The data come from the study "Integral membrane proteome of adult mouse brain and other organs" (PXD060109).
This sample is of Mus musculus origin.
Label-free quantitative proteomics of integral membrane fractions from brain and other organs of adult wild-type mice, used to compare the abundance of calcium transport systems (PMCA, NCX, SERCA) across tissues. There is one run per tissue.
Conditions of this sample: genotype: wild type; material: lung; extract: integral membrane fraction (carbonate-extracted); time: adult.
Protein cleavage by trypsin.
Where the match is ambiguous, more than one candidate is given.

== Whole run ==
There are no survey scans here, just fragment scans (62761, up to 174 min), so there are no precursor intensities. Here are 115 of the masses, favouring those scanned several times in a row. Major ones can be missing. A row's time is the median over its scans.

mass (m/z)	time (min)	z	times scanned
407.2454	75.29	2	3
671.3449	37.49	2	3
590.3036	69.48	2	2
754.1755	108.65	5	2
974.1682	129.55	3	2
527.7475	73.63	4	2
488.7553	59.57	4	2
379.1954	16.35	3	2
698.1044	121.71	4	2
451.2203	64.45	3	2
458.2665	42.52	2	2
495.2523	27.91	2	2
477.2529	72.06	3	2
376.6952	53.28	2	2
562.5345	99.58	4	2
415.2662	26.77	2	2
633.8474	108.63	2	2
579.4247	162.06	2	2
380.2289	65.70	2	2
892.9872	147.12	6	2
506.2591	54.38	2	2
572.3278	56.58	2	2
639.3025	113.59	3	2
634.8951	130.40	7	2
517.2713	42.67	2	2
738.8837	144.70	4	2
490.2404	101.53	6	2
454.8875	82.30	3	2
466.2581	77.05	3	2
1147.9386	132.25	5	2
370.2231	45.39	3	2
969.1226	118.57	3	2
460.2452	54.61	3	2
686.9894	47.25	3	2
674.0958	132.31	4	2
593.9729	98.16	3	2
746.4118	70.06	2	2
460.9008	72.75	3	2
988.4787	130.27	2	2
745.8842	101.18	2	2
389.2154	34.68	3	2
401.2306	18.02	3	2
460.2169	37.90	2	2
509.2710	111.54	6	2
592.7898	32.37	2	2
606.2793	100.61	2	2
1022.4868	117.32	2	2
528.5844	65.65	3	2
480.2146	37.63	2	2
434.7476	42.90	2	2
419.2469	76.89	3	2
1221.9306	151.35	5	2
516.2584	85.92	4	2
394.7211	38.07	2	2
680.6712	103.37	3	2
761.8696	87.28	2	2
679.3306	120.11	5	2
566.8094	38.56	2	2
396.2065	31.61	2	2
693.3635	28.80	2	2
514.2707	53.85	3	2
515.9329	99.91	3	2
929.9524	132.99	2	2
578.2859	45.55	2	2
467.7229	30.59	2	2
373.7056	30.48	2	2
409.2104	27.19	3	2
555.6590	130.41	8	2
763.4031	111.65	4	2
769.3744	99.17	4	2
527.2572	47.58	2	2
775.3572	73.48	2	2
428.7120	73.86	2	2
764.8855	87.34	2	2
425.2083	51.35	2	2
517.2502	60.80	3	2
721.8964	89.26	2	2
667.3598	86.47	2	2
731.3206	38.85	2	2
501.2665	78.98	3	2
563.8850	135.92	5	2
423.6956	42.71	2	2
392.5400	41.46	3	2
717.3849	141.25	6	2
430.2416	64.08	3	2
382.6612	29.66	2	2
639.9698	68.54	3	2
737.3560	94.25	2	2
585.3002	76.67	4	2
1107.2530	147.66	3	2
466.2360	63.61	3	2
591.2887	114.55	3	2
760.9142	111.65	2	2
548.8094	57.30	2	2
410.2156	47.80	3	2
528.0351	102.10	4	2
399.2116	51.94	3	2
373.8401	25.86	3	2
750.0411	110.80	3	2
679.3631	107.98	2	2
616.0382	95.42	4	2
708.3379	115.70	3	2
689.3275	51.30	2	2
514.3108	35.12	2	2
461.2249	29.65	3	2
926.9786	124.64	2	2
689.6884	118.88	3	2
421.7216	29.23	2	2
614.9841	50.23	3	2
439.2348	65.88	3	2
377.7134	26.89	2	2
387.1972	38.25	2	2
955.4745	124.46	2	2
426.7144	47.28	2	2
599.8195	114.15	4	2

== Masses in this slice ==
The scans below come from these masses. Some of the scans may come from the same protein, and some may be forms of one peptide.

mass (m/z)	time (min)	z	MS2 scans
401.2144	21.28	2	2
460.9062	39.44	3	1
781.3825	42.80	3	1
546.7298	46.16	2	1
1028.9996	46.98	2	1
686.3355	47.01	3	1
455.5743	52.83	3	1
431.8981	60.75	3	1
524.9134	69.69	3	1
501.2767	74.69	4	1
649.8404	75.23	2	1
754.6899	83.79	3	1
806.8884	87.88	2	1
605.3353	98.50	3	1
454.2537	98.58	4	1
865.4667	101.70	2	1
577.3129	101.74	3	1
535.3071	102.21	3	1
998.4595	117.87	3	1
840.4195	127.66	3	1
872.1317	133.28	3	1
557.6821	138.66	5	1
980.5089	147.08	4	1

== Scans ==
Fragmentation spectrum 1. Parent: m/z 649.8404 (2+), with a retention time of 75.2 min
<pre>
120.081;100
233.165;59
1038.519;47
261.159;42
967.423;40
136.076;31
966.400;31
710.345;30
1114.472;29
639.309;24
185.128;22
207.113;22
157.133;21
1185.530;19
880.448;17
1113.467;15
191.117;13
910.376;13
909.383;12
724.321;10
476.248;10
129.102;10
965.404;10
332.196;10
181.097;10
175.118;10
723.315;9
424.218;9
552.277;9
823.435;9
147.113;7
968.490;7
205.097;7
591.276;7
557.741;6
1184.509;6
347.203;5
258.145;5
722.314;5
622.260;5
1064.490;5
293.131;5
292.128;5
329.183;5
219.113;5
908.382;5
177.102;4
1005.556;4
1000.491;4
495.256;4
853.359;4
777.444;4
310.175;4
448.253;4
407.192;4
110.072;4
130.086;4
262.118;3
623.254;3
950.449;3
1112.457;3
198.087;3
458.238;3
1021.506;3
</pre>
Match: IFASGLASGANYK, near certain, 99%
Protein: Ras-interacting protein 1 (Rasip1, Q3U0S6)
Matched peaks:
ion	m/z
imm F	120.081
y1-H2O	129.102
y1-NH3	130.086
imm Y	136.076
y1	147.113
internal FA-CO	191.117
internal FA	219.113
a2	233.165
internal SGL	258.145
b2	261.159
y2	310.175
internal ASGL	329.183
b3	332.196
y3-NH3	407.192
y3	424.218
a5	448.253
b5-H2O	458.238
b5	476.248
y4	495.256
y5	552.277
y6	639.309
y7	710.345
y8	823.435
y9	880.448
y10-NH3	950.449
y11	1038.519
Probably co-isolated: IAFGGEMDEATR, charge 2, m/z 648.80; its peaks: y1 175.118, b2 185.128, y3 347.203, y5 591.276, y6 722.314, y8 908.382

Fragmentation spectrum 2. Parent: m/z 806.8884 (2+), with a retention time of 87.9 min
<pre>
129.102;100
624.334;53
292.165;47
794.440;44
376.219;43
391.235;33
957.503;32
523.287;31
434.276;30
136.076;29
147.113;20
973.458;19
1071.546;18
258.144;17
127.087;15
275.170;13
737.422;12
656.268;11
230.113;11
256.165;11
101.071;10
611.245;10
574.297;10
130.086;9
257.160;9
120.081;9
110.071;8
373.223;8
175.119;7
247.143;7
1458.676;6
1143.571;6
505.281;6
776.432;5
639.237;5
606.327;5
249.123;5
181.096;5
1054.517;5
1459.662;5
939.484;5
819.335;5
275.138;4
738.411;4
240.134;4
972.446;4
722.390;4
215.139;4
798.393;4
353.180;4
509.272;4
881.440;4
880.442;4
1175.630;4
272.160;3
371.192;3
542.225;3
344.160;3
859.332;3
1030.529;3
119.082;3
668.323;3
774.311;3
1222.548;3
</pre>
Match: YKVC(triox)NYGLTFTQK, very likely, 90%
Protein: Non-selective voltage-gated ion channel VDAC3 (Vdac3, Q60931)
Matched peaks:
ion	m/z
imm Q	101.071
imm F	120.081
y1-H2O	129.102
y1-NH3	130.086
imm Y	136.076
y1	147.113
internal LT	215.139
internal TQ	230.113
internal TF	249.123
y2-H2O	257.160
y2-NH3	258.144
internal GLT	272.160
b2-NH3	275.138
y2	275.170
b2	292.165
b3-H2O	373.223
y3	376.219
b3	391.235
y4-H2O	505.281
y4	523.287
b4	542.225
y5-H2O	606.327
y5	624.334
b5-NH3	639.237
b5	656.268
y6	737.422
y7-H2O	776.432
y7	794.440
b6	819.335
b7-NH3	859.332
y8-H2O	939.484
y8	957.503
y9-NH3	1054.517
y9	1071.546
y10	1222.548

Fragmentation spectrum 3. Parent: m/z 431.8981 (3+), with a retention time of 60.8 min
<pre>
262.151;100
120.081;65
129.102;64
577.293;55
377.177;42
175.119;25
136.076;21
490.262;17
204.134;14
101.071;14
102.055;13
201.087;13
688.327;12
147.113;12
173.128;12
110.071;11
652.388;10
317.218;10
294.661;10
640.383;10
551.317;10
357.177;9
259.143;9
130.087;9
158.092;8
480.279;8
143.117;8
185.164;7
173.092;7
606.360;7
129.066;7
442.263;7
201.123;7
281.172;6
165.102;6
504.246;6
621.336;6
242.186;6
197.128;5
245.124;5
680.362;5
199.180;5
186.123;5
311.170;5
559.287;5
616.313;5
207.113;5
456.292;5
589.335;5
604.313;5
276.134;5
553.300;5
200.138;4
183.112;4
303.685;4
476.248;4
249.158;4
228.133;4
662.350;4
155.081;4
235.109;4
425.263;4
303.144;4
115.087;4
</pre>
Match: IKAEFQSLDSR, near certain, 98%
Protein: Macrophage galactose N-acetyl-galactosamine specific lectin 2 (Mgl2, A9XX86)
Matched peaks:
ion	m/z
imm Q	101.071
imm E	102.055
imm F	120.081
y1-NH3	158.092
internal AE-CO	173.092
internal SL-CO	173.128
y1	175.119
internal SL-H2O	183.112
internal KA	200.138
internal AE	201.087
internal SL	201.123
b2	242.186
y2-NH3	245.124
y2	262.151
internal FQ	276.134
y3	377.177
b4	442.263
internal KAEF	476.248
y4	490.262
y5-H2O	559.287
y5	577.293
b5	589.335
y6-NH3	688.327

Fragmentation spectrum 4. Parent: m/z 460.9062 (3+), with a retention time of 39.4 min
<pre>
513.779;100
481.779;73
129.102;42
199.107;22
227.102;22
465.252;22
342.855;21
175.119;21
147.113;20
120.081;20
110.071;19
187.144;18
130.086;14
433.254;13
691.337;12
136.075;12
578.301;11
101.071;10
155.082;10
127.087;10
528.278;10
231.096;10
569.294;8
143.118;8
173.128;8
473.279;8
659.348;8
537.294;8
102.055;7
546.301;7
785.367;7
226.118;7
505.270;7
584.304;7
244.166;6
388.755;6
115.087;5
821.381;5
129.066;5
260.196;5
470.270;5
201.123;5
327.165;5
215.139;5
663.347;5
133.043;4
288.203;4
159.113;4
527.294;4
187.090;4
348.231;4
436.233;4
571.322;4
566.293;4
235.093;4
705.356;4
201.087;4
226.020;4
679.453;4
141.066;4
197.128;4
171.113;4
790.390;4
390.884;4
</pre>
Match: AGPEPPAM(ox)VRPSR, very likely, 90%
Protein: Ras-interacting protein 1 (Rasip1, Q3U0S6)
Matched peaks:
ion	m/z
a2	101.071
imm E	102.055
b2	129.066
y1	175.119
b3	226.118
y8-CH4SO(2+)	433.254
y8(2+)	465.252
y9-CH4SO(2+)	481.779
y9-NH3(2+)	505.270
y9(2+)	513.779
y10-CH4SO(2+)	546.301
y10-H2O(2+)	569.294
y10(2+)	578.301

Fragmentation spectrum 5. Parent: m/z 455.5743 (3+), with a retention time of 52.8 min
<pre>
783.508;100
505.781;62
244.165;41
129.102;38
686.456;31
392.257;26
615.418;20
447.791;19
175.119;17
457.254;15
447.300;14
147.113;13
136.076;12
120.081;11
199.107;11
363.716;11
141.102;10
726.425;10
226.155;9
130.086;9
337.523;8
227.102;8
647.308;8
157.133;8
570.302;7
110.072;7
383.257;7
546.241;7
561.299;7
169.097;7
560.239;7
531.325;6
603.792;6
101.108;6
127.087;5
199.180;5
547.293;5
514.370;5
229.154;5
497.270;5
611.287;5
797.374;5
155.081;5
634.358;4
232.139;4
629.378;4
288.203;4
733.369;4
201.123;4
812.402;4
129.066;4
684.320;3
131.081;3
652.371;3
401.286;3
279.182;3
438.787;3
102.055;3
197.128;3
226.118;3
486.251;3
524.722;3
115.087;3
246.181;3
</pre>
Against scan 4, this peptide measures about 16.00 Da lighter. Recurring here: scan 4's b2, b3 and y1. Moved by the same mass, divided by the ion's charge: scan 4's y8(2+) to 457.254, y9(2+) to 505.781, y10(2+) to 570.302.
Match: AGPEPPAMVRPSR, very likely, 90%
Protein: Ras-interacting protein 1 (Rasip1, Q3U0S6)
Matched peaks:
ion	m/z
imm E	102.055
b2	129.066
y1	175.119
b3	226.118
y8(2+)	457.254
y9-NH3(2+)	497.270
y9(2+)	505.781
y10-H2O(2+)	561.299
y10(2+)	570.302
Probably co-isolated: KPATLLLR, charge 2, m/z 456.30; its peaks: b2 226.155, y2 288.203, y3 401.286, y4 514.370, y5 615.418, y6 686.456, y7 783.508

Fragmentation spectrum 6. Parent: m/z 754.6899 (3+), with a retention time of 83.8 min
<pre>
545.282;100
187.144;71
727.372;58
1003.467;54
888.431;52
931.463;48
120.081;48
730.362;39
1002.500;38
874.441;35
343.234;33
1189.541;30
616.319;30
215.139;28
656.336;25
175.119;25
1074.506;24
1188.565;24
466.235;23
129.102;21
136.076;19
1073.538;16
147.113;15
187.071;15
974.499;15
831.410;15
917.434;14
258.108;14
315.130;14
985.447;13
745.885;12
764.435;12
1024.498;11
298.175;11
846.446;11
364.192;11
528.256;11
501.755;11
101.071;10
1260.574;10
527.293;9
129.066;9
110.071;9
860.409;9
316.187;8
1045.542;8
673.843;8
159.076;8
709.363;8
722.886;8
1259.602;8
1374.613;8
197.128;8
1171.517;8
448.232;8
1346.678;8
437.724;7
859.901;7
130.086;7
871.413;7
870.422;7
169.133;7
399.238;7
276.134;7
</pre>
Match: RLEQEAFGAADADGTNAPSWR, near certain, 99%
Protein: Ras-interacting protein 1 (Rasip1, Q3U0S6)
Matched peaks:
ion	m/z
imm Q	101.071
imm F	120.081
internal GA	129.066
internal GT	159.076
y1	175.119
internal AD	187.071
internal EQ	258.108
internal AFG	276.134
internal GAAD	315.130
b6(2+)	364.192
b3	399.238
b7(2+)	437.724
y3	448.232
b8(2+)	466.235
b9(2+)	501.755
b4	527.293
y4-NH3	528.256
y4	545.282
y5	616.319
b5	656.336
b6-H2O	709.363
b6	727.372
y6	730.362
y7	831.410
a7	846.446
y8-H2O	870.422
y8-NH3	871.413
b7	874.441
y8	888.431
b8	931.463
a9	974.499
y9-H2O	985.447
b9	1002.500
y9	1003.467
a10	1045.542
b10	1073.538
y10	1074.506
b11	1188.565
b12	1259.602

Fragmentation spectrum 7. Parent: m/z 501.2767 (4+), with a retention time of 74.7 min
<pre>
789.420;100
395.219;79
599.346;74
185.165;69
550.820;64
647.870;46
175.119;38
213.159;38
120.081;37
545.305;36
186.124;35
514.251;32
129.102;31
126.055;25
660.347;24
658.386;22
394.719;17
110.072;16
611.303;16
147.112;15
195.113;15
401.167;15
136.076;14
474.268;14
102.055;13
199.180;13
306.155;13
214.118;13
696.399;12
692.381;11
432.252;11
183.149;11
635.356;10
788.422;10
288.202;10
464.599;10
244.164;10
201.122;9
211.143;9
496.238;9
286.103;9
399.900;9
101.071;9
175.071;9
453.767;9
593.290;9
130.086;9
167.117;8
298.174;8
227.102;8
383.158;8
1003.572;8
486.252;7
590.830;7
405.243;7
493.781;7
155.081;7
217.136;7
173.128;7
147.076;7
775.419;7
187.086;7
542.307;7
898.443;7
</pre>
Match: SSEPLPPPPPPPHVELRR, near certain, 99%
Protein: Ras-interacting protein 1 (Rasip1, Q3U0S6)
Matched peaks:
ion	m/z
imm E	102.055
imm H	110.072
a2	147.076
b2	175.071
y1	175.119
b3-H2O	286.103
b4-H2O	383.158
y10(3+)	399.900
b4	401.167
y6(2+)	405.243
y11(3+)	432.252
y7(2+)	453.767
y12(3+)	464.599
a5	486.252
y8-NH3(2+)	493.781
b5-H2O	496.238
b5	514.251
y9-NH3(2+)	542.307
y9(2+)	550.820
y10-NH3(2+)	590.830
b6-H2O	593.290
y10(2+)	599.346
b6	611.303
y11(2+)	647.870
y12(2+)	696.399
y8	1003.572

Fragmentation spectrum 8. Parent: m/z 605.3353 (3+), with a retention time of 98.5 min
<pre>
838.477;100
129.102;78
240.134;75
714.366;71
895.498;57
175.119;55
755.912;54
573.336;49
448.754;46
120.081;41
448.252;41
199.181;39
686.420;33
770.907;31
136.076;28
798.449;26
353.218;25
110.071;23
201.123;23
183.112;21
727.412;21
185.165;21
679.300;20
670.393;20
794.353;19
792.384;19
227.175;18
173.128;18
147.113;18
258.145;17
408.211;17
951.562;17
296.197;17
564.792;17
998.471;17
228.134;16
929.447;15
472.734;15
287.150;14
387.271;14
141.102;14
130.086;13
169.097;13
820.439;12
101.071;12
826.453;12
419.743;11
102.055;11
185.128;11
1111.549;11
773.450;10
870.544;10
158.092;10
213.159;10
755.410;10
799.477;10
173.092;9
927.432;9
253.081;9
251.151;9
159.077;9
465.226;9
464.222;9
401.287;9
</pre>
Match: FRPREEEALLGEIVR, near certain, 99%
Protein: Ras-interacting protein 1 (Rasip1, Q3U0S6)
Matched peaks:
ion	m/z
imm E	102.055
imm F	120.081
y1-NH3	158.092
y1	175.119
b2-NH3	287.150
y3	387.271
b6(2+)	408.211
b7-NH3(2+)	464.222
b7(2+)	472.734
b9(2+)	564.792
y5	573.336
y6	686.420
b12(2+)	714.366
y13(2+)	755.912
b13(2+)	770.907
b14(2+)	820.439
y8	870.544
b7-NH3	927.432
b8-NH3	998.471
b9-NH3	1111.549

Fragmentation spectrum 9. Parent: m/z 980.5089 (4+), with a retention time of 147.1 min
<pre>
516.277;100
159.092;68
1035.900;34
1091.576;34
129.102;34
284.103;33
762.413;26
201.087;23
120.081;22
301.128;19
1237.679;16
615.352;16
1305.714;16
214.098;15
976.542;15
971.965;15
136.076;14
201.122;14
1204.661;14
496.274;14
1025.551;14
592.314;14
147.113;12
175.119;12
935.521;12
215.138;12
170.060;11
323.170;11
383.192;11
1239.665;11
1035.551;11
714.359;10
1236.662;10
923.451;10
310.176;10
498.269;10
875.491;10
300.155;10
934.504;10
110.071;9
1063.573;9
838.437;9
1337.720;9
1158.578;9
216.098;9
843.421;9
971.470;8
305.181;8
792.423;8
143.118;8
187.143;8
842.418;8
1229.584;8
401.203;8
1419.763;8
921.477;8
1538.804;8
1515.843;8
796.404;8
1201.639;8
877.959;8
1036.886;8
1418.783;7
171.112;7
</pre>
Match: WNTDNTLGTEISWENKLAEGLKLTLDTIFVPNTGK, very likely, 90%
Protein: Non-selective voltage-gated ion channel VDAC3 (Vdac3, Q60931)
Matched peaks:
ion	m/z
imm F	120.081
y1-H2O	129.102
internal LG-CO	143.118
y1	147.113
imm W	159.092
internal LG	171.112
internal TL-CO	187.143
internal AE	201.087
internal IS	201.122
internal TL	215.138
internal NT	216.098
b2-NH3	284.103
internal EGL	300.155
b2	301.128
y3	305.181
internal LGTE	401.203
y5-H2O	498.269
y5	516.277
y6	615.352
y7	762.413
y8	875.491
y9	976.542
y28(3+)	1025.551
y10	1091.576
y11	1204.661
y12	1305.714
y24(2+)	1337.720
y13	1418.783

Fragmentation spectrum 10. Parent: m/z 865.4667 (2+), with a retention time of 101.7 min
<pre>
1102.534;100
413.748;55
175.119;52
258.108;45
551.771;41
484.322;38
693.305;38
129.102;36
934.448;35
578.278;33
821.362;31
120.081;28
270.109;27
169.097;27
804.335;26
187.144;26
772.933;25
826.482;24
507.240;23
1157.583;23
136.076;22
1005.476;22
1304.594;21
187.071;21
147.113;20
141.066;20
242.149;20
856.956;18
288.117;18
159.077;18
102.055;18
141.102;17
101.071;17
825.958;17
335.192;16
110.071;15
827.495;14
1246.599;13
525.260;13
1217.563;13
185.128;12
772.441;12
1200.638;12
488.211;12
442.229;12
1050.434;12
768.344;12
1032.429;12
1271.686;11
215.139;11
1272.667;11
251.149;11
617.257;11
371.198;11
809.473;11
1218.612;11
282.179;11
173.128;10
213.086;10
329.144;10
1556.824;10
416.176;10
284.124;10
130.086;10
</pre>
Match: GEALAAYLDGREPVLR, very likely, 90%
Protein: Ras-interacting protein 1 (Rasip1, Q3U0S6)
Matched peaks:
ion	m/z
imm E	102.055
imm Y	136.076
a2	159.077
y1	175.119
b2	187.071
b3	258.108
b4	371.198
b5	442.229
y4	484.322
y14(2+)	772.441
y7-NH3	809.473
y7	826.482
p-NH3(2+)	856.956
y10-NH3	1200.638
a12	1218.612
b12	1246.599
y11-NH3	1271.686
Probably co-isolated: GTEFAESADAALQSDPALQDAGDTSK, charge 3, m/z 865.73; its peaks: y1 147.113, b3 288.117, y3 335.192, y5 507.240, y6 578.278, y7 693.305, y8 821.362, y9 934.448, b11 1050.434, y11 1102.534, y12 1217.563, y13 1304.594

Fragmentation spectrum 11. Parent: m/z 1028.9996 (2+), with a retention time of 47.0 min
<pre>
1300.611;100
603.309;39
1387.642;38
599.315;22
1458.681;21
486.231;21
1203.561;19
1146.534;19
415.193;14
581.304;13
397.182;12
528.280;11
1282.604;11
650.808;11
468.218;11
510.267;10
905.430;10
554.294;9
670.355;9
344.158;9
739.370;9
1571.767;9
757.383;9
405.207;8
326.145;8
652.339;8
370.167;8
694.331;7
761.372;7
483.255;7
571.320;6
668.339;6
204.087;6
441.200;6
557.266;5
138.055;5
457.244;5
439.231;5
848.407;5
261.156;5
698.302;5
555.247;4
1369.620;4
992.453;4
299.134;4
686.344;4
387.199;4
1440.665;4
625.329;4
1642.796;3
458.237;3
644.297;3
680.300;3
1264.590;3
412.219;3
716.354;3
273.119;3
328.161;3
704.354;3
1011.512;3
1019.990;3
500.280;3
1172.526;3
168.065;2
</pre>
Match: AASGGAALASPGPGSGSGTPTGSGGK, near certain, 99%
Protein: Ras-interacting protein 1 (Rasip1, Q3U0S6)
Matched peaks:
ion	m/z
y3	261.156
internal ASGG	273.119
internal GPGS	299.134
b5-H2O	326.145
b5	344.158
y5-H2O	387.199
b6-H2O	397.182
y5	405.207
b6	415.193
a7	458.237
b7-H2O	468.218
b7	486.231
a8	571.320
b8-H2O	581.304
b8	599.315
y7	603.309
y16(2+)	650.808
b9-H2O	652.339
b9	670.355
y8-H2O	686.344
y17(2+)	694.331
y8	704.354
b10-H2O	739.370
b10	757.383
y9	761.372
y10	848.407
y11	905.430
y12	992.453
p-H2O(2+)	1019.990
y14	1146.534
y15	1203.561
y16-H2O	1282.604
y16	1300.611
y17-H2O	1369.620
y17	1387.642
y18-H2O	1440.665
y18	1458.681
y19	1571.767
y20	1642.796

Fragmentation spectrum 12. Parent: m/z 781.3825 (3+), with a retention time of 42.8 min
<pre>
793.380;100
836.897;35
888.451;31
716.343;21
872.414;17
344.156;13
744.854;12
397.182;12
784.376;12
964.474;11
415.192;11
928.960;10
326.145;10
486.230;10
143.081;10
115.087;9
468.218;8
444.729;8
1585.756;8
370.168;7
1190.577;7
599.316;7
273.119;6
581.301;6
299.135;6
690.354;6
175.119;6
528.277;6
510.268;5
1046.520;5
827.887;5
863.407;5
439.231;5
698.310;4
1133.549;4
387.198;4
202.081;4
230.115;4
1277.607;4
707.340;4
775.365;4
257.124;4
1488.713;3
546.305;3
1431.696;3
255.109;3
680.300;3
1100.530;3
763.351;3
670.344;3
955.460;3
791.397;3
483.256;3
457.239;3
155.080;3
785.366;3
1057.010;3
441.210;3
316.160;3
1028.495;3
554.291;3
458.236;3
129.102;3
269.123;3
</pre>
Compared with scan 11, this peptide measures about 285.14 Da heavier. The peaks in common include scan 11's b5, b6, b7, b8 and b9. Moved by the same mass: that scan's y5 to 690.354 (y7 here), y7 to 888.451 (y9 here), y9 to 1046.520 (y11 here), y10 to 1133.549 (y12 here), y11 to 1190.577 (y13 here).
Match: AASGGAALASPGPGSGSGTPTGSGGKER, near certain, 99%
Protein: Ras-interacting protein 1 (Rasip1, Q3U0S6)
Matched peaks:
ion	m/z
a2	115.087
b2	143.081
internal PG	155.080
y1	175.119
internal SGG	202.081
b3	230.115
internal GGAA	257.124
b4-H2O	269.123
internal ASGG	273.119
internal GPGS	299.135
a5	316.160
b5-H2O	326.145
b5	344.156
y8-H2O(2+)	387.198
b6-H2O	397.182
b6	415.192
y9(2+)	444.729
a7	458.236
b7-H2O	468.218
b7	486.230
b8-H2O	581.301
b8	599.316
b9	670.344
y7	690.354
y16-H2O(2+)	707.340
y16(2+)	716.343
y17(2+)	744.854
y18-H2O(2+)	784.376
y8	791.397
y18(2+)	793.380
y19-H2O(2+)	827.887
y19(2+)	836.897
y20-H2O(2+)	863.407
y20(2+)	872.414
y9	888.451
y21(2+)	928.960
y22(2+)	964.474
y24(2+)	1028.495
y11	1046.520
y25(2+)	1057.010
y26(2+)	1100.530
y12	1133.549
y13	1190.577
y14	1277.607
y17	1488.713
y18	1585.756

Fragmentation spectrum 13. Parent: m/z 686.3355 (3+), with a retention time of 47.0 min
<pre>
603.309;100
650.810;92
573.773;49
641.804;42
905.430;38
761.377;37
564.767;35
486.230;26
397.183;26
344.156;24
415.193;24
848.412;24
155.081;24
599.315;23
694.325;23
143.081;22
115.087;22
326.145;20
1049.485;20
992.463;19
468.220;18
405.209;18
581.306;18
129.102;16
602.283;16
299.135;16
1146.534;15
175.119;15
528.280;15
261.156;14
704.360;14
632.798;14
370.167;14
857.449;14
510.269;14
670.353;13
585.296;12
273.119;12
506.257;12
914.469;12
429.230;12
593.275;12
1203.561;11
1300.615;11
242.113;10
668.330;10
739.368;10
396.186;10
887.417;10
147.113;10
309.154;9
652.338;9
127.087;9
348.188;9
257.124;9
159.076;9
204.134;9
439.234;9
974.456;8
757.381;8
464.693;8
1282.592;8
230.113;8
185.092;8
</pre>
The same neutral mass as scan 11, in a different charge state and at about the same time. Recurring here: scan 11's y10, y11, y12, y14, y15, y16, y16(2+) and y17(2+).
Match: AASGGAALASPGPGSGSGTPTGSGGK, near certain, 99%
Protein: Ras-interacting protein 1 (Rasip1, Q3U0S6)
Matched peaks:
ion	m/z
a2	115.087
internal PG-CO	127.087
y1-H2O	129.102
b2	143.081
y1	147.113
internal PG	155.081
internal AS	159.076
internal SP	185.092
y2	204.134
b3	230.113
internal SPG	242.113
internal GGAA	257.124
y3	261.156
internal ASGG	273.119
internal GPGS	299.135
internal PGPG	309.154
b5-H2O	326.145
b5	344.156
y4	348.188
internal PGPGS	396.186
b6-H2O	397.183
y5	405.209
b6	415.193
b7-H2O	468.220
b7	486.230
y6	506.257
y14-H2O(2+)	564.767
y14(2+)	573.773
b8-H2O	581.306
y7-H2O	585.296
y15-H2O(2+)	593.275
b8	599.315
y15(2+)	602.283
y7	603.309
y16-H2O(2+)	641.804
y16(2+)	650.810
b9-H2O	652.338
b9	670.353
y17(2+)	694.325
y8	704.360
b10-H2O	739.368
b10	757.381
y9	761.377
y10	848.412
y11-H2O	887.417
y11	905.430
y12-H2O	974.456
y12	992.463
y13	1049.485
y14	1146.534
y15	1203.561
y16-H2O	1282.592
y16	1300.615

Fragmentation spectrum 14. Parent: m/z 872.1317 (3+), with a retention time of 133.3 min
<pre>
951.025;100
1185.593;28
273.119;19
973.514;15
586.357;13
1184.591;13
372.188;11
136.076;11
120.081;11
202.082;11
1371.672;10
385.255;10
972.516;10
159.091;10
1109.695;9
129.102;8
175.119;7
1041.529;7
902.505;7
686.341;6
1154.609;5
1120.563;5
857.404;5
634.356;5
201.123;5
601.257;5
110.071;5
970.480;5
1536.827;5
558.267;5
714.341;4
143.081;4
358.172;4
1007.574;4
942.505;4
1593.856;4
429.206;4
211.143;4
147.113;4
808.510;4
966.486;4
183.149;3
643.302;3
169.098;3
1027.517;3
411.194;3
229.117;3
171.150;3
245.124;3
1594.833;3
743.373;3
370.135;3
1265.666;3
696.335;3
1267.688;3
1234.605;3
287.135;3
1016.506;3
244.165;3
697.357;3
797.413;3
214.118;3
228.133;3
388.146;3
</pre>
Match: AAASGAGDLPPLGPATLLALC(cam)VQHSAR, near certain, 99%
Protein: Ras-interacting protein 1 (Rasip1, Q3U0S6)
Matched peaks:
ion	m/z
imm H	110.071
b2	143.081
internal PA	169.098
y1	175.119
internal LP-CO	183.149
internal DL-CO	201.123
internal LP	211.143
b3	214.118
internal VQ	228.133
internal DL	229.117
internal AASG	287.135
b5	358.172
b6-H2O	411.194
b6	429.206
b8	601.257
y11(2+)	634.356
b9-H2O	696.335
b9	714.341
y7	857.404
y17(2+)	902.505
y18-NH3(2+)	942.505
y18(2+)	951.025
y8	970.480
y19(2+)	1007.574
y9	1041.529
y10	1154.609
y11	1267.688
y14	1536.827
y15	1593.856
Probably co-isolated: NSAVWPDPEVFDPLR, charge 2, m/z 871.43; its peaks: b2 202.082, b3 273.119, b4 372.188, y3 385.255, b5 558.267, y8 972.516, y10 1184.591

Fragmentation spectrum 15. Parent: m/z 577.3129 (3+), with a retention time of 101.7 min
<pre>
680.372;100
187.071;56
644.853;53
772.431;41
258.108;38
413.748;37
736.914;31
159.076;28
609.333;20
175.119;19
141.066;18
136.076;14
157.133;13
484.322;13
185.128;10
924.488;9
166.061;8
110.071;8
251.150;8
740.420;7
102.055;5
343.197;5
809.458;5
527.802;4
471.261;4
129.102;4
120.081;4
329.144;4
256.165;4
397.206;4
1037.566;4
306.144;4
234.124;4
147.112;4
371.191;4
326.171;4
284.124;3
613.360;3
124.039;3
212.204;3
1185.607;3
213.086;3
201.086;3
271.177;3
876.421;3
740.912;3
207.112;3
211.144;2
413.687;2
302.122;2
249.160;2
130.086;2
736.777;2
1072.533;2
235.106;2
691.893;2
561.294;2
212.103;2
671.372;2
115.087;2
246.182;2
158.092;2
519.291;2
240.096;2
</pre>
The same neutral mass as scan 10, in a different charge state and at about the same time. Recurring here: scan 10's b2, b3, b4, y1, y4 and y14(2+).
Match: GEALAAYLDGREPVLR, near certain, 99%
Protein: Ras-interacting protein 1 (Rasip1, Q3U0S6)
Matched peaks:
ion	m/z
imm E	102.055
imm Y	136.076
internal AL-CO	157.133
y1-NH3	158.092
a2	159.076
y1	175.119
internal AL	185.128
b2	187.071
internal EA	201.086
internal AY-CO	207.112
internal AY	235.106
b3-H2O	240.096
internal ALA	256.165
b3	258.108
y2-NH3	271.177
internal AAY	306.144
internal EPV	326.171
a4	343.197
b4	371.191
y7(2+)	413.748
y8(2+)	471.261
y4	484.322
y9-NH3(2+)	519.291
y9(2+)	527.802
y10(2+)	609.333
y5	613.360
y11(2+)	644.853
y12-H2O(2+)	671.372
y12(2+)	680.372
y13(2+)	736.914
y14(2+)	772.431
y7-NH3	809.458
y8-NH3	924.488
y9-NH3	1037.566

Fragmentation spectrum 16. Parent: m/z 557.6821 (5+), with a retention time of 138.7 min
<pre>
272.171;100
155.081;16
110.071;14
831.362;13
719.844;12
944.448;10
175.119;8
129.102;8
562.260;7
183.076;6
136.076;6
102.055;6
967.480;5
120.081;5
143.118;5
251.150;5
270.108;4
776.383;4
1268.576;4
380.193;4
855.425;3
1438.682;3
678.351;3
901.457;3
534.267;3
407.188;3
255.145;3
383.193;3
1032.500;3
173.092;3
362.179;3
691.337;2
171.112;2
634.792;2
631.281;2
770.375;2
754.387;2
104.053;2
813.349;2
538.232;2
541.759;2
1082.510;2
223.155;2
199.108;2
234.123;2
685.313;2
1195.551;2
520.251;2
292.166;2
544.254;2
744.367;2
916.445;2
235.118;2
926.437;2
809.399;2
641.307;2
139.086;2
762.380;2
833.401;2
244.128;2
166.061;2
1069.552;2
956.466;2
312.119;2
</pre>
Match: EAELHPGDLLGLGEHFLFMYKDPR, very likely, 90%
Protein: Ras-interacting protein 1 (Rasip1, Q3U0S6)
Matched peaks:
ion	m/z
a1	102.055
imm M	104.053
imm H	110.071
imm F	120.081
imm Y	136.076
internal LG-CO	143.118
internal PG	155.081
internal LG	171.112
a2	173.092
y1	175.119
b2-H2O	183.076
internal LH-CO	223.155
internal HP	235.118
internal KD	244.128
internal LH	251.150
y2-NH3	255.145
internal PGD	270.108
y2	272.171
internal YK	292.166
b3-H2O	312.119
internal ELH-H2O	362.179
internal ELH	380.193
internal PGDL	383.193
internal MYKD	538.232
b5-H2O	562.260
y5	678.351
y12(2+)	770.375
y6	809.399
b8-H2O	831.362
y14(2+)	855.425
b9-H2O	944.448
y7	956.466
y8	1069.552

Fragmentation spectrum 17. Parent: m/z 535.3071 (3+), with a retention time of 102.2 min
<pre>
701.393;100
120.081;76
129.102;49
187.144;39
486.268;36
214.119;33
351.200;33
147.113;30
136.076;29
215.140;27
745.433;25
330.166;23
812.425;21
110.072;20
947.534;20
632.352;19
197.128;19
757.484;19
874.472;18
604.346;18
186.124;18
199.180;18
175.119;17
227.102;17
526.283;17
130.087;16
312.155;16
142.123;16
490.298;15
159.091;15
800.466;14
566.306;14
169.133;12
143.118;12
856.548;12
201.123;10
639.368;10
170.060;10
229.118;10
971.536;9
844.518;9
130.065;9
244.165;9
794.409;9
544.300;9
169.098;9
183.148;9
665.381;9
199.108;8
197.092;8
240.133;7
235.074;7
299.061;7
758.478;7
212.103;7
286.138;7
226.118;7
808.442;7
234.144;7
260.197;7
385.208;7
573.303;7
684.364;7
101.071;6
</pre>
Match: LTLDTIFVPNTGK(cam)K, likely, 70%
Protein: Non-selective voltage-gated ion channel VDAC3 (Vdac3, Q60931), if the peptide is right
Matched peaks:
ion	m/z
imm F	120.081
y1-H2O	129.102
y1-NH3	130.087
y1	147.113
a2	187.144
b2-H2O	197.128
internal LD-CO	201.123
internal PN	212.103
b2	215.140
internal LD	229.118
internal TLD-H2O	312.155
internal TLD	330.166
y6(2+)	351.200
y4	490.298
b5-H2O	526.283
b5	544.300
y5	604.346
b6-H2O	639.368
y6-NH3	684.364
y6	701.393
y7	800.466
y8	947.534

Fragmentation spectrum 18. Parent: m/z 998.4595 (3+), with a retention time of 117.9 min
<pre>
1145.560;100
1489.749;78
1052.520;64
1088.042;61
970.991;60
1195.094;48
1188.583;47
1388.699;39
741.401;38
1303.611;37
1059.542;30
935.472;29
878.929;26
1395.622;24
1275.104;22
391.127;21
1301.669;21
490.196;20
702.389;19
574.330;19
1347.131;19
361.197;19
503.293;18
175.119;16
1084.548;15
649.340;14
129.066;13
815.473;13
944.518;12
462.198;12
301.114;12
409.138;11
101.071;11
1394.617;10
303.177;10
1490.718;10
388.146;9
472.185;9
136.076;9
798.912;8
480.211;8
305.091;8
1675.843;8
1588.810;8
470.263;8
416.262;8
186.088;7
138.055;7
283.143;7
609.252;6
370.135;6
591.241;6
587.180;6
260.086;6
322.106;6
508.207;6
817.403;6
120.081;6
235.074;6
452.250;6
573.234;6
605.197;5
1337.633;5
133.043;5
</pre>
Match: GAGDSGC(cam)VDAYALC(cam)DALGRPAVGVGGGEWR, near certain, 99%
Protein: Ras-interacting protein 1 (Rasip1, Q3U0S6)
Matched peaks:
ion	m/z
a2	101.071
b2	129.066
imm C(cam)	133.043
imm Y	136.076
y1	175.119
b3	186.088
internal GDS	260.086
b4	301.114
internal SGC(cam)	305.091
y2	361.197
b5-H2O	370.135
b5	388.146
b7	605.197
y13(2+)	649.340
y15(2+)	741.401
y16(2+)	798.912
y17(2+)	878.929
y18(2+)	935.472
y19(2+)	970.991
y20(2+)	1052.520
y11	1084.548
y21(2+)	1088.042
y22(2+)	1145.560
y23(2+)	1195.094
y24(2+)	1275.104
y25(2+)	1303.611
y26(2+)	1347.131
Probably co-isolated: SSM(ox)SVTSLEDELQASIQR, charge 2, m/z 998.98; its peaks: y2 303.177, b3 322.106, b4 409.138, y3 416.262, y4 503.293, b5 508.207, y5 574.330, b6 609.252, y6 702.389, y7 815.473, y8 944.518, y9 1059.542, y10 1188.583, y11 1301.669, y12 1388.699, y13 1489.749, y14 1588.810, y15 1675.843

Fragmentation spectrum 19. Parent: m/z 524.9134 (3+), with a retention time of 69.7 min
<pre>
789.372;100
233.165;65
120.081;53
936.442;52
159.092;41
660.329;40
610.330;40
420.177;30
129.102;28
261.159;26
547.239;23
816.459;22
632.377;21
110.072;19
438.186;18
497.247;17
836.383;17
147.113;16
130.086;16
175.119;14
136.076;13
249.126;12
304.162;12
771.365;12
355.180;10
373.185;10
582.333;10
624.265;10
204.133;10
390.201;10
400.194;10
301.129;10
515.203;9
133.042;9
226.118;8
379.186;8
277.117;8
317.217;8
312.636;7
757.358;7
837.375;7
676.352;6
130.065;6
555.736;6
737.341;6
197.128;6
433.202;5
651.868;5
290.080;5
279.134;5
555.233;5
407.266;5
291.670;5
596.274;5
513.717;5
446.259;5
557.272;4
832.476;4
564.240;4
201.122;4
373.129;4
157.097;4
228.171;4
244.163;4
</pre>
Match: HYHWIC(cam)ETELGK, near certain, 99%
Protein: Macrophage galactose N-acetyl-galactosamine specific lectin 2 (Mgl2, A9XX86)
Matched peaks:
ion	m/z
imm H	110.072
y1-H2O	129.102
y1-NH3	130.086
imm C(cam)	133.042
imm Y	136.076
y1	147.113
imm W	159.092
y2	204.133
b2	301.129
b4(2+)	312.636
y3	317.217
y9(3+)	379.186
b3-H2O	420.177
b3	438.186
y4	446.259
b7(2+)	513.717
b8-H2O(2+)	555.233
b8-H2O(2+) isotope	555.736
b8(2+)	564.240
a4	596.274
b4	624.265
y6	676.352
b5	737.341
y7	836.383
Probably co-isolated: IFEINEER, charge 2, m/z 525.27; its peaks: y1 175.119, b2 261.159, y2 304.162, b3 390.201, y3 433.202, y5 660.329, y6 789.372, y7 936.442

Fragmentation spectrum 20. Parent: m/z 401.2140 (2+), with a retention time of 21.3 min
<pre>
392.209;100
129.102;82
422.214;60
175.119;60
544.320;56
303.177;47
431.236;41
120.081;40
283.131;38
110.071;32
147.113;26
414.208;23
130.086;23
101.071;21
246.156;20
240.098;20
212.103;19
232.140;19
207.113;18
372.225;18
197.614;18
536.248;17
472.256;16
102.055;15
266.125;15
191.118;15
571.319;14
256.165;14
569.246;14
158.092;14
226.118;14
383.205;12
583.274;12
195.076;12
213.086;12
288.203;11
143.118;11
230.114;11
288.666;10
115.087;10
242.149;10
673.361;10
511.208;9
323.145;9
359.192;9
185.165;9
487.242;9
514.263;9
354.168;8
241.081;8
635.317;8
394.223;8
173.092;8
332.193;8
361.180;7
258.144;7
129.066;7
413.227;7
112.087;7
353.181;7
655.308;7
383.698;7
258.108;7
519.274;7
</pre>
Match: QELQAGR, near certain, 99%
Protein: Macrophage galactose N-acetyl-galactosamine specific lectin 2 (Mgl2, A9XX86)
Matched peaks:
ion	m/z
a1	101.071
imm E	102.055
imm R-NH3	112.087
y1-NH3	158.092
y1	175.119
a2	230.114
y2	232.140
b2-H2O	240.098
b2-NH3	241.081
b2	258.108
y3	303.177
b3-H2O	353.181
b3-NH3	354.168
p-H2O(2+)	392.209
y4-H2O	413.227
y4-NH3	414.208
y4	431.236
y5	544.320
y6	673.361

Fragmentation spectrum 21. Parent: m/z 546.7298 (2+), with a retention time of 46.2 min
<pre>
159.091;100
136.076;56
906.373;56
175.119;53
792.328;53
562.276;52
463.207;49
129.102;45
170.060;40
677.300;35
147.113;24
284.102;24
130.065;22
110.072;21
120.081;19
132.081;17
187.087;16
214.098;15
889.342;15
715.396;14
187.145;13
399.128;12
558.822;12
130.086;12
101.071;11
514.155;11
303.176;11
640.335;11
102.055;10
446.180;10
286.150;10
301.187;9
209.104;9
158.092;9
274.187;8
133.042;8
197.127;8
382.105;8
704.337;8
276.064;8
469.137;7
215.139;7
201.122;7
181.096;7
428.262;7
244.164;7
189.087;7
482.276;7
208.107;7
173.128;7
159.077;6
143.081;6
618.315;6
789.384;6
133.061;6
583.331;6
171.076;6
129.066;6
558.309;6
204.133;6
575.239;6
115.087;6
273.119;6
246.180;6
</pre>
Match: WNDDVC(cam)QR, near certain, 99%
Protein: Macrophage galactose N-acetyl-galactosamine specific lectin 2 (Mgl2, A9XX86)
Matched peaks:
ion	m/z
imm Q	101.071
imm C(cam)	133.042
y1-NH3	158.092
imm W	159.091
y1	175.119
b2-NH3	284.102
y2-NH3	286.150
y2	303.176
b3-NH3	399.128
y3-NH3	446.180
y3	463.207
b4-NH3	514.155
y4	562.276
y5	677.300
y6	792.328
y7-NH3	889.342
y7	906.373

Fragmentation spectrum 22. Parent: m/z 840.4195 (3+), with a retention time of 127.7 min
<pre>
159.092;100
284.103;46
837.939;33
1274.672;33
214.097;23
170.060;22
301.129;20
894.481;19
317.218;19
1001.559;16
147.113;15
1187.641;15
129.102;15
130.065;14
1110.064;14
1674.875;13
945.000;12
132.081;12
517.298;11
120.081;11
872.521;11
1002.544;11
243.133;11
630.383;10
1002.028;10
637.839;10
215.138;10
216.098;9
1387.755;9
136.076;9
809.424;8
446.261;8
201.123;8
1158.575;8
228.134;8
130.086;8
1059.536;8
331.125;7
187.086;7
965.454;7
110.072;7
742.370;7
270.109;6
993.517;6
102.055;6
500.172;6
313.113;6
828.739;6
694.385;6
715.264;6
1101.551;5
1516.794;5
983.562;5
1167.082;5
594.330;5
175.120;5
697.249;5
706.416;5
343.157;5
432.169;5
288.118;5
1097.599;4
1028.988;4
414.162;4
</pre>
Relative to scan 9, this peptide measures about 1399.77 Da lighter. The peaks in common include scan 9's b2 and y1. Moved by the same mass, divided by the ion's charge: that scan's y24(2+) to 637.839 (y11(2+) here).
Match: WNTDNTLGTEISWENKLAEGLK, near certain, 99%
Protein: Non-selective voltage-gated ion channel VDAC3 (Vdac3, Q60931)
Matched peaks:
ion	m/z
imm E	102.055
y1-H2O	129.102
y1-NH3	130.086
y1	147.113
imm W	159.092
internal IS	201.123
internal TL	215.138
internal NT	216.098
internal EI	243.133
internal GTE-H2O	270.109
b2-NH3	284.103
internal GTE	288.118
b2	301.129
internal NTD-H2O	313.113
y3	317.218
internal NTD	331.125
internal TDNT	432.169
y4	446.261
b4-NH3	500.172
y5	517.298
y10(2+)	594.330
y6	630.383
y11(2+)	637.839
y12(2+)	694.385
b6-NH3	715.264
y14(2+)	809.424
y15(2+)	837.939
y8	872.521
y16(2+)	894.481
y17(2+)	945.000
y9-H2O	983.562
y18-NH3(2+)	993.517
y9	1001.559
y18(2+)	1002.028
b18-NH3(2+)	1028.988
y19(2+)	1059.536
y20-NH3(2+)	1101.551
y20(2+)	1110.064
y21-NH3(2+)	1158.575
y21(2+)	1167.082
y10	1187.641
y11	1274.672
y12	1387.755
y13	1516.794
y15	1674.875

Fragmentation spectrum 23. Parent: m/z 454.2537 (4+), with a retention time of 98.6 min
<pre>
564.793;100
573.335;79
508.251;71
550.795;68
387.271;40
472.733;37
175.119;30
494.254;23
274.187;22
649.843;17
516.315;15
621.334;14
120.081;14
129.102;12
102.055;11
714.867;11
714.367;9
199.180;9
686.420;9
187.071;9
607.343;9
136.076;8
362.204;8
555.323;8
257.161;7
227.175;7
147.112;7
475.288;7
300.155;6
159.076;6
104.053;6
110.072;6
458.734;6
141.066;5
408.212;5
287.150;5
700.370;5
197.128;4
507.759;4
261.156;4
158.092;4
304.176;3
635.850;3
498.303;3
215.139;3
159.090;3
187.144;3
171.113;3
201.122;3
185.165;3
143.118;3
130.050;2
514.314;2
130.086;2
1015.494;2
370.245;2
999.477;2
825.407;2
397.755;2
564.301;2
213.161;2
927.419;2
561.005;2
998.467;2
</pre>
The same neutral mass as scan 8, at another charge and at about the same time. Shared peaks include scan 8's b6(2+), b7(2+), b9(2+), b12(2+), y1, y3, y5 and y6.
Match: FRPREEEALLGEIVR, near certain, 99%
Protein: Ras-interacting protein 1 (Rasip1, Q3U0S6)
Matched peaks:
ion	m/z
imm E	102.055
imm F	120.081
internal LG-CO	143.118
y1-NH3	158.092
internal GE-CO	159.076
internal LG	171.113
y1	175.119
internal IV-CO	185.165
internal GE	187.071
internal LL-CO	199.180
internal IV	213.161
internal LL	227.175
y2-NH3	257.161
y2	274.187
b2-NH3	287.150
internal LGE	300.155
b2	304.176
y3-NH3	370.245
y3	387.271
b6(2+)	408.212
b7(2+)	472.733
y4-H2O	498.303
b8(2+)	508.251
y4	516.315
y5-H2O	555.323
b9(2+)	564.793
y5	573.335
b10(2+)	621.334
b11(2+)	649.843
y6	686.420
b12(2+)	714.367
b12(2+) isotope	714.867
b8-NH3	998.467
b8	1015.494

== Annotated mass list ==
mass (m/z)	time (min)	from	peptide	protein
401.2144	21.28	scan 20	QELQAGR	Mgl2
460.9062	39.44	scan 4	AGPEPPAM(ox)VRPSR	Rasip1
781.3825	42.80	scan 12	AASGGAALASPGPGSGSGTPTGSGGKER	Rasip1
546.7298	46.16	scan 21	WNDDVC(cam)QR	Mgl2
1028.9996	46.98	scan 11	AASGGAALASPGPGSGSGTPTGSGGK	Rasip1
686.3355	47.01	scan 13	AASGGAALASPGPGSGSGTPTGSGGK	Rasip1
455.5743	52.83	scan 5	AGPEPPAMVRPSR	Rasip1
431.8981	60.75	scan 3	IKAEFQSLDSR	Mgl2
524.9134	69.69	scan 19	HYHWIC(cam)ETELGK	Mgl2
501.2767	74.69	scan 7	SSEPLPPPPPPPHVELRR	Rasip1
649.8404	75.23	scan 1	IFASGLASGANYK	Rasip1
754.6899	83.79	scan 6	RLEQEAFGAADADGTNAPSWR	Rasip1
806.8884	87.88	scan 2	YKVC(triox)NYGLTFTQK	Vdac3
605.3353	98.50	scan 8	FRPREEEALLGEIVR	Rasip1
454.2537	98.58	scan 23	FRPREEEALLGEIVR	Rasip1
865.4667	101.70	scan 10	GEALAAYLDGREPVLR	Rasip1
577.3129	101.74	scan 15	GEALAAYLDGREPVLR	Rasip1
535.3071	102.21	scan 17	LTLDTIFVPNTGK(cam)K (uncertain)	Vdac3, if the peptide is right
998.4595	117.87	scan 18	GAGDSGC(cam)VDAYALC(cam)DALGRPAVGVGGGEWR	Rasip1
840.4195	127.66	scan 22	WNTDNTLGTEISWENKLAEGLK	Vdac3
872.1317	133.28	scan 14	AAASGAGDLPPLGPATLLALC(cam)VQHSAR	Rasip1
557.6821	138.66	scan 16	EAELHPGDLLGLGEHFLFMYKDPR	Rasip1
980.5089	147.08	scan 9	WNTDNTLGTEISWENKLAEGLKLTLDTIFVPNTGK	Vdac3

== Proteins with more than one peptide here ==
- Scans 1, 4, 5, 6, 7, 8, 10, 11, 12, 13, 14, 15, 16, 18 and 23: 11 peptides of Ras-interacting protein 1 (Rasip1, Q3U0S6). These scans cover residues 56-73, 147-159, 187-216, 256-276, 284-311, 436-448, 462-485 and 525-582 of its 961 residues.
- Scans 2, 9 and 22: 3 peptides of Non-selective voltage-gated ion channel VDAC3 (Vdac3, Q60931). These scans cover residues 62-109 of its 283 residues. Scan 17 may belong here too.
- Scans 3, 19, 20 and 21: 4 peptides of Macrophage galactose N-acetyl-galactosamine specific lectin 2 (Mgl2, A9XX86). These scans cover residues 96-106, 126-132 and 348-367 of its 381 residues.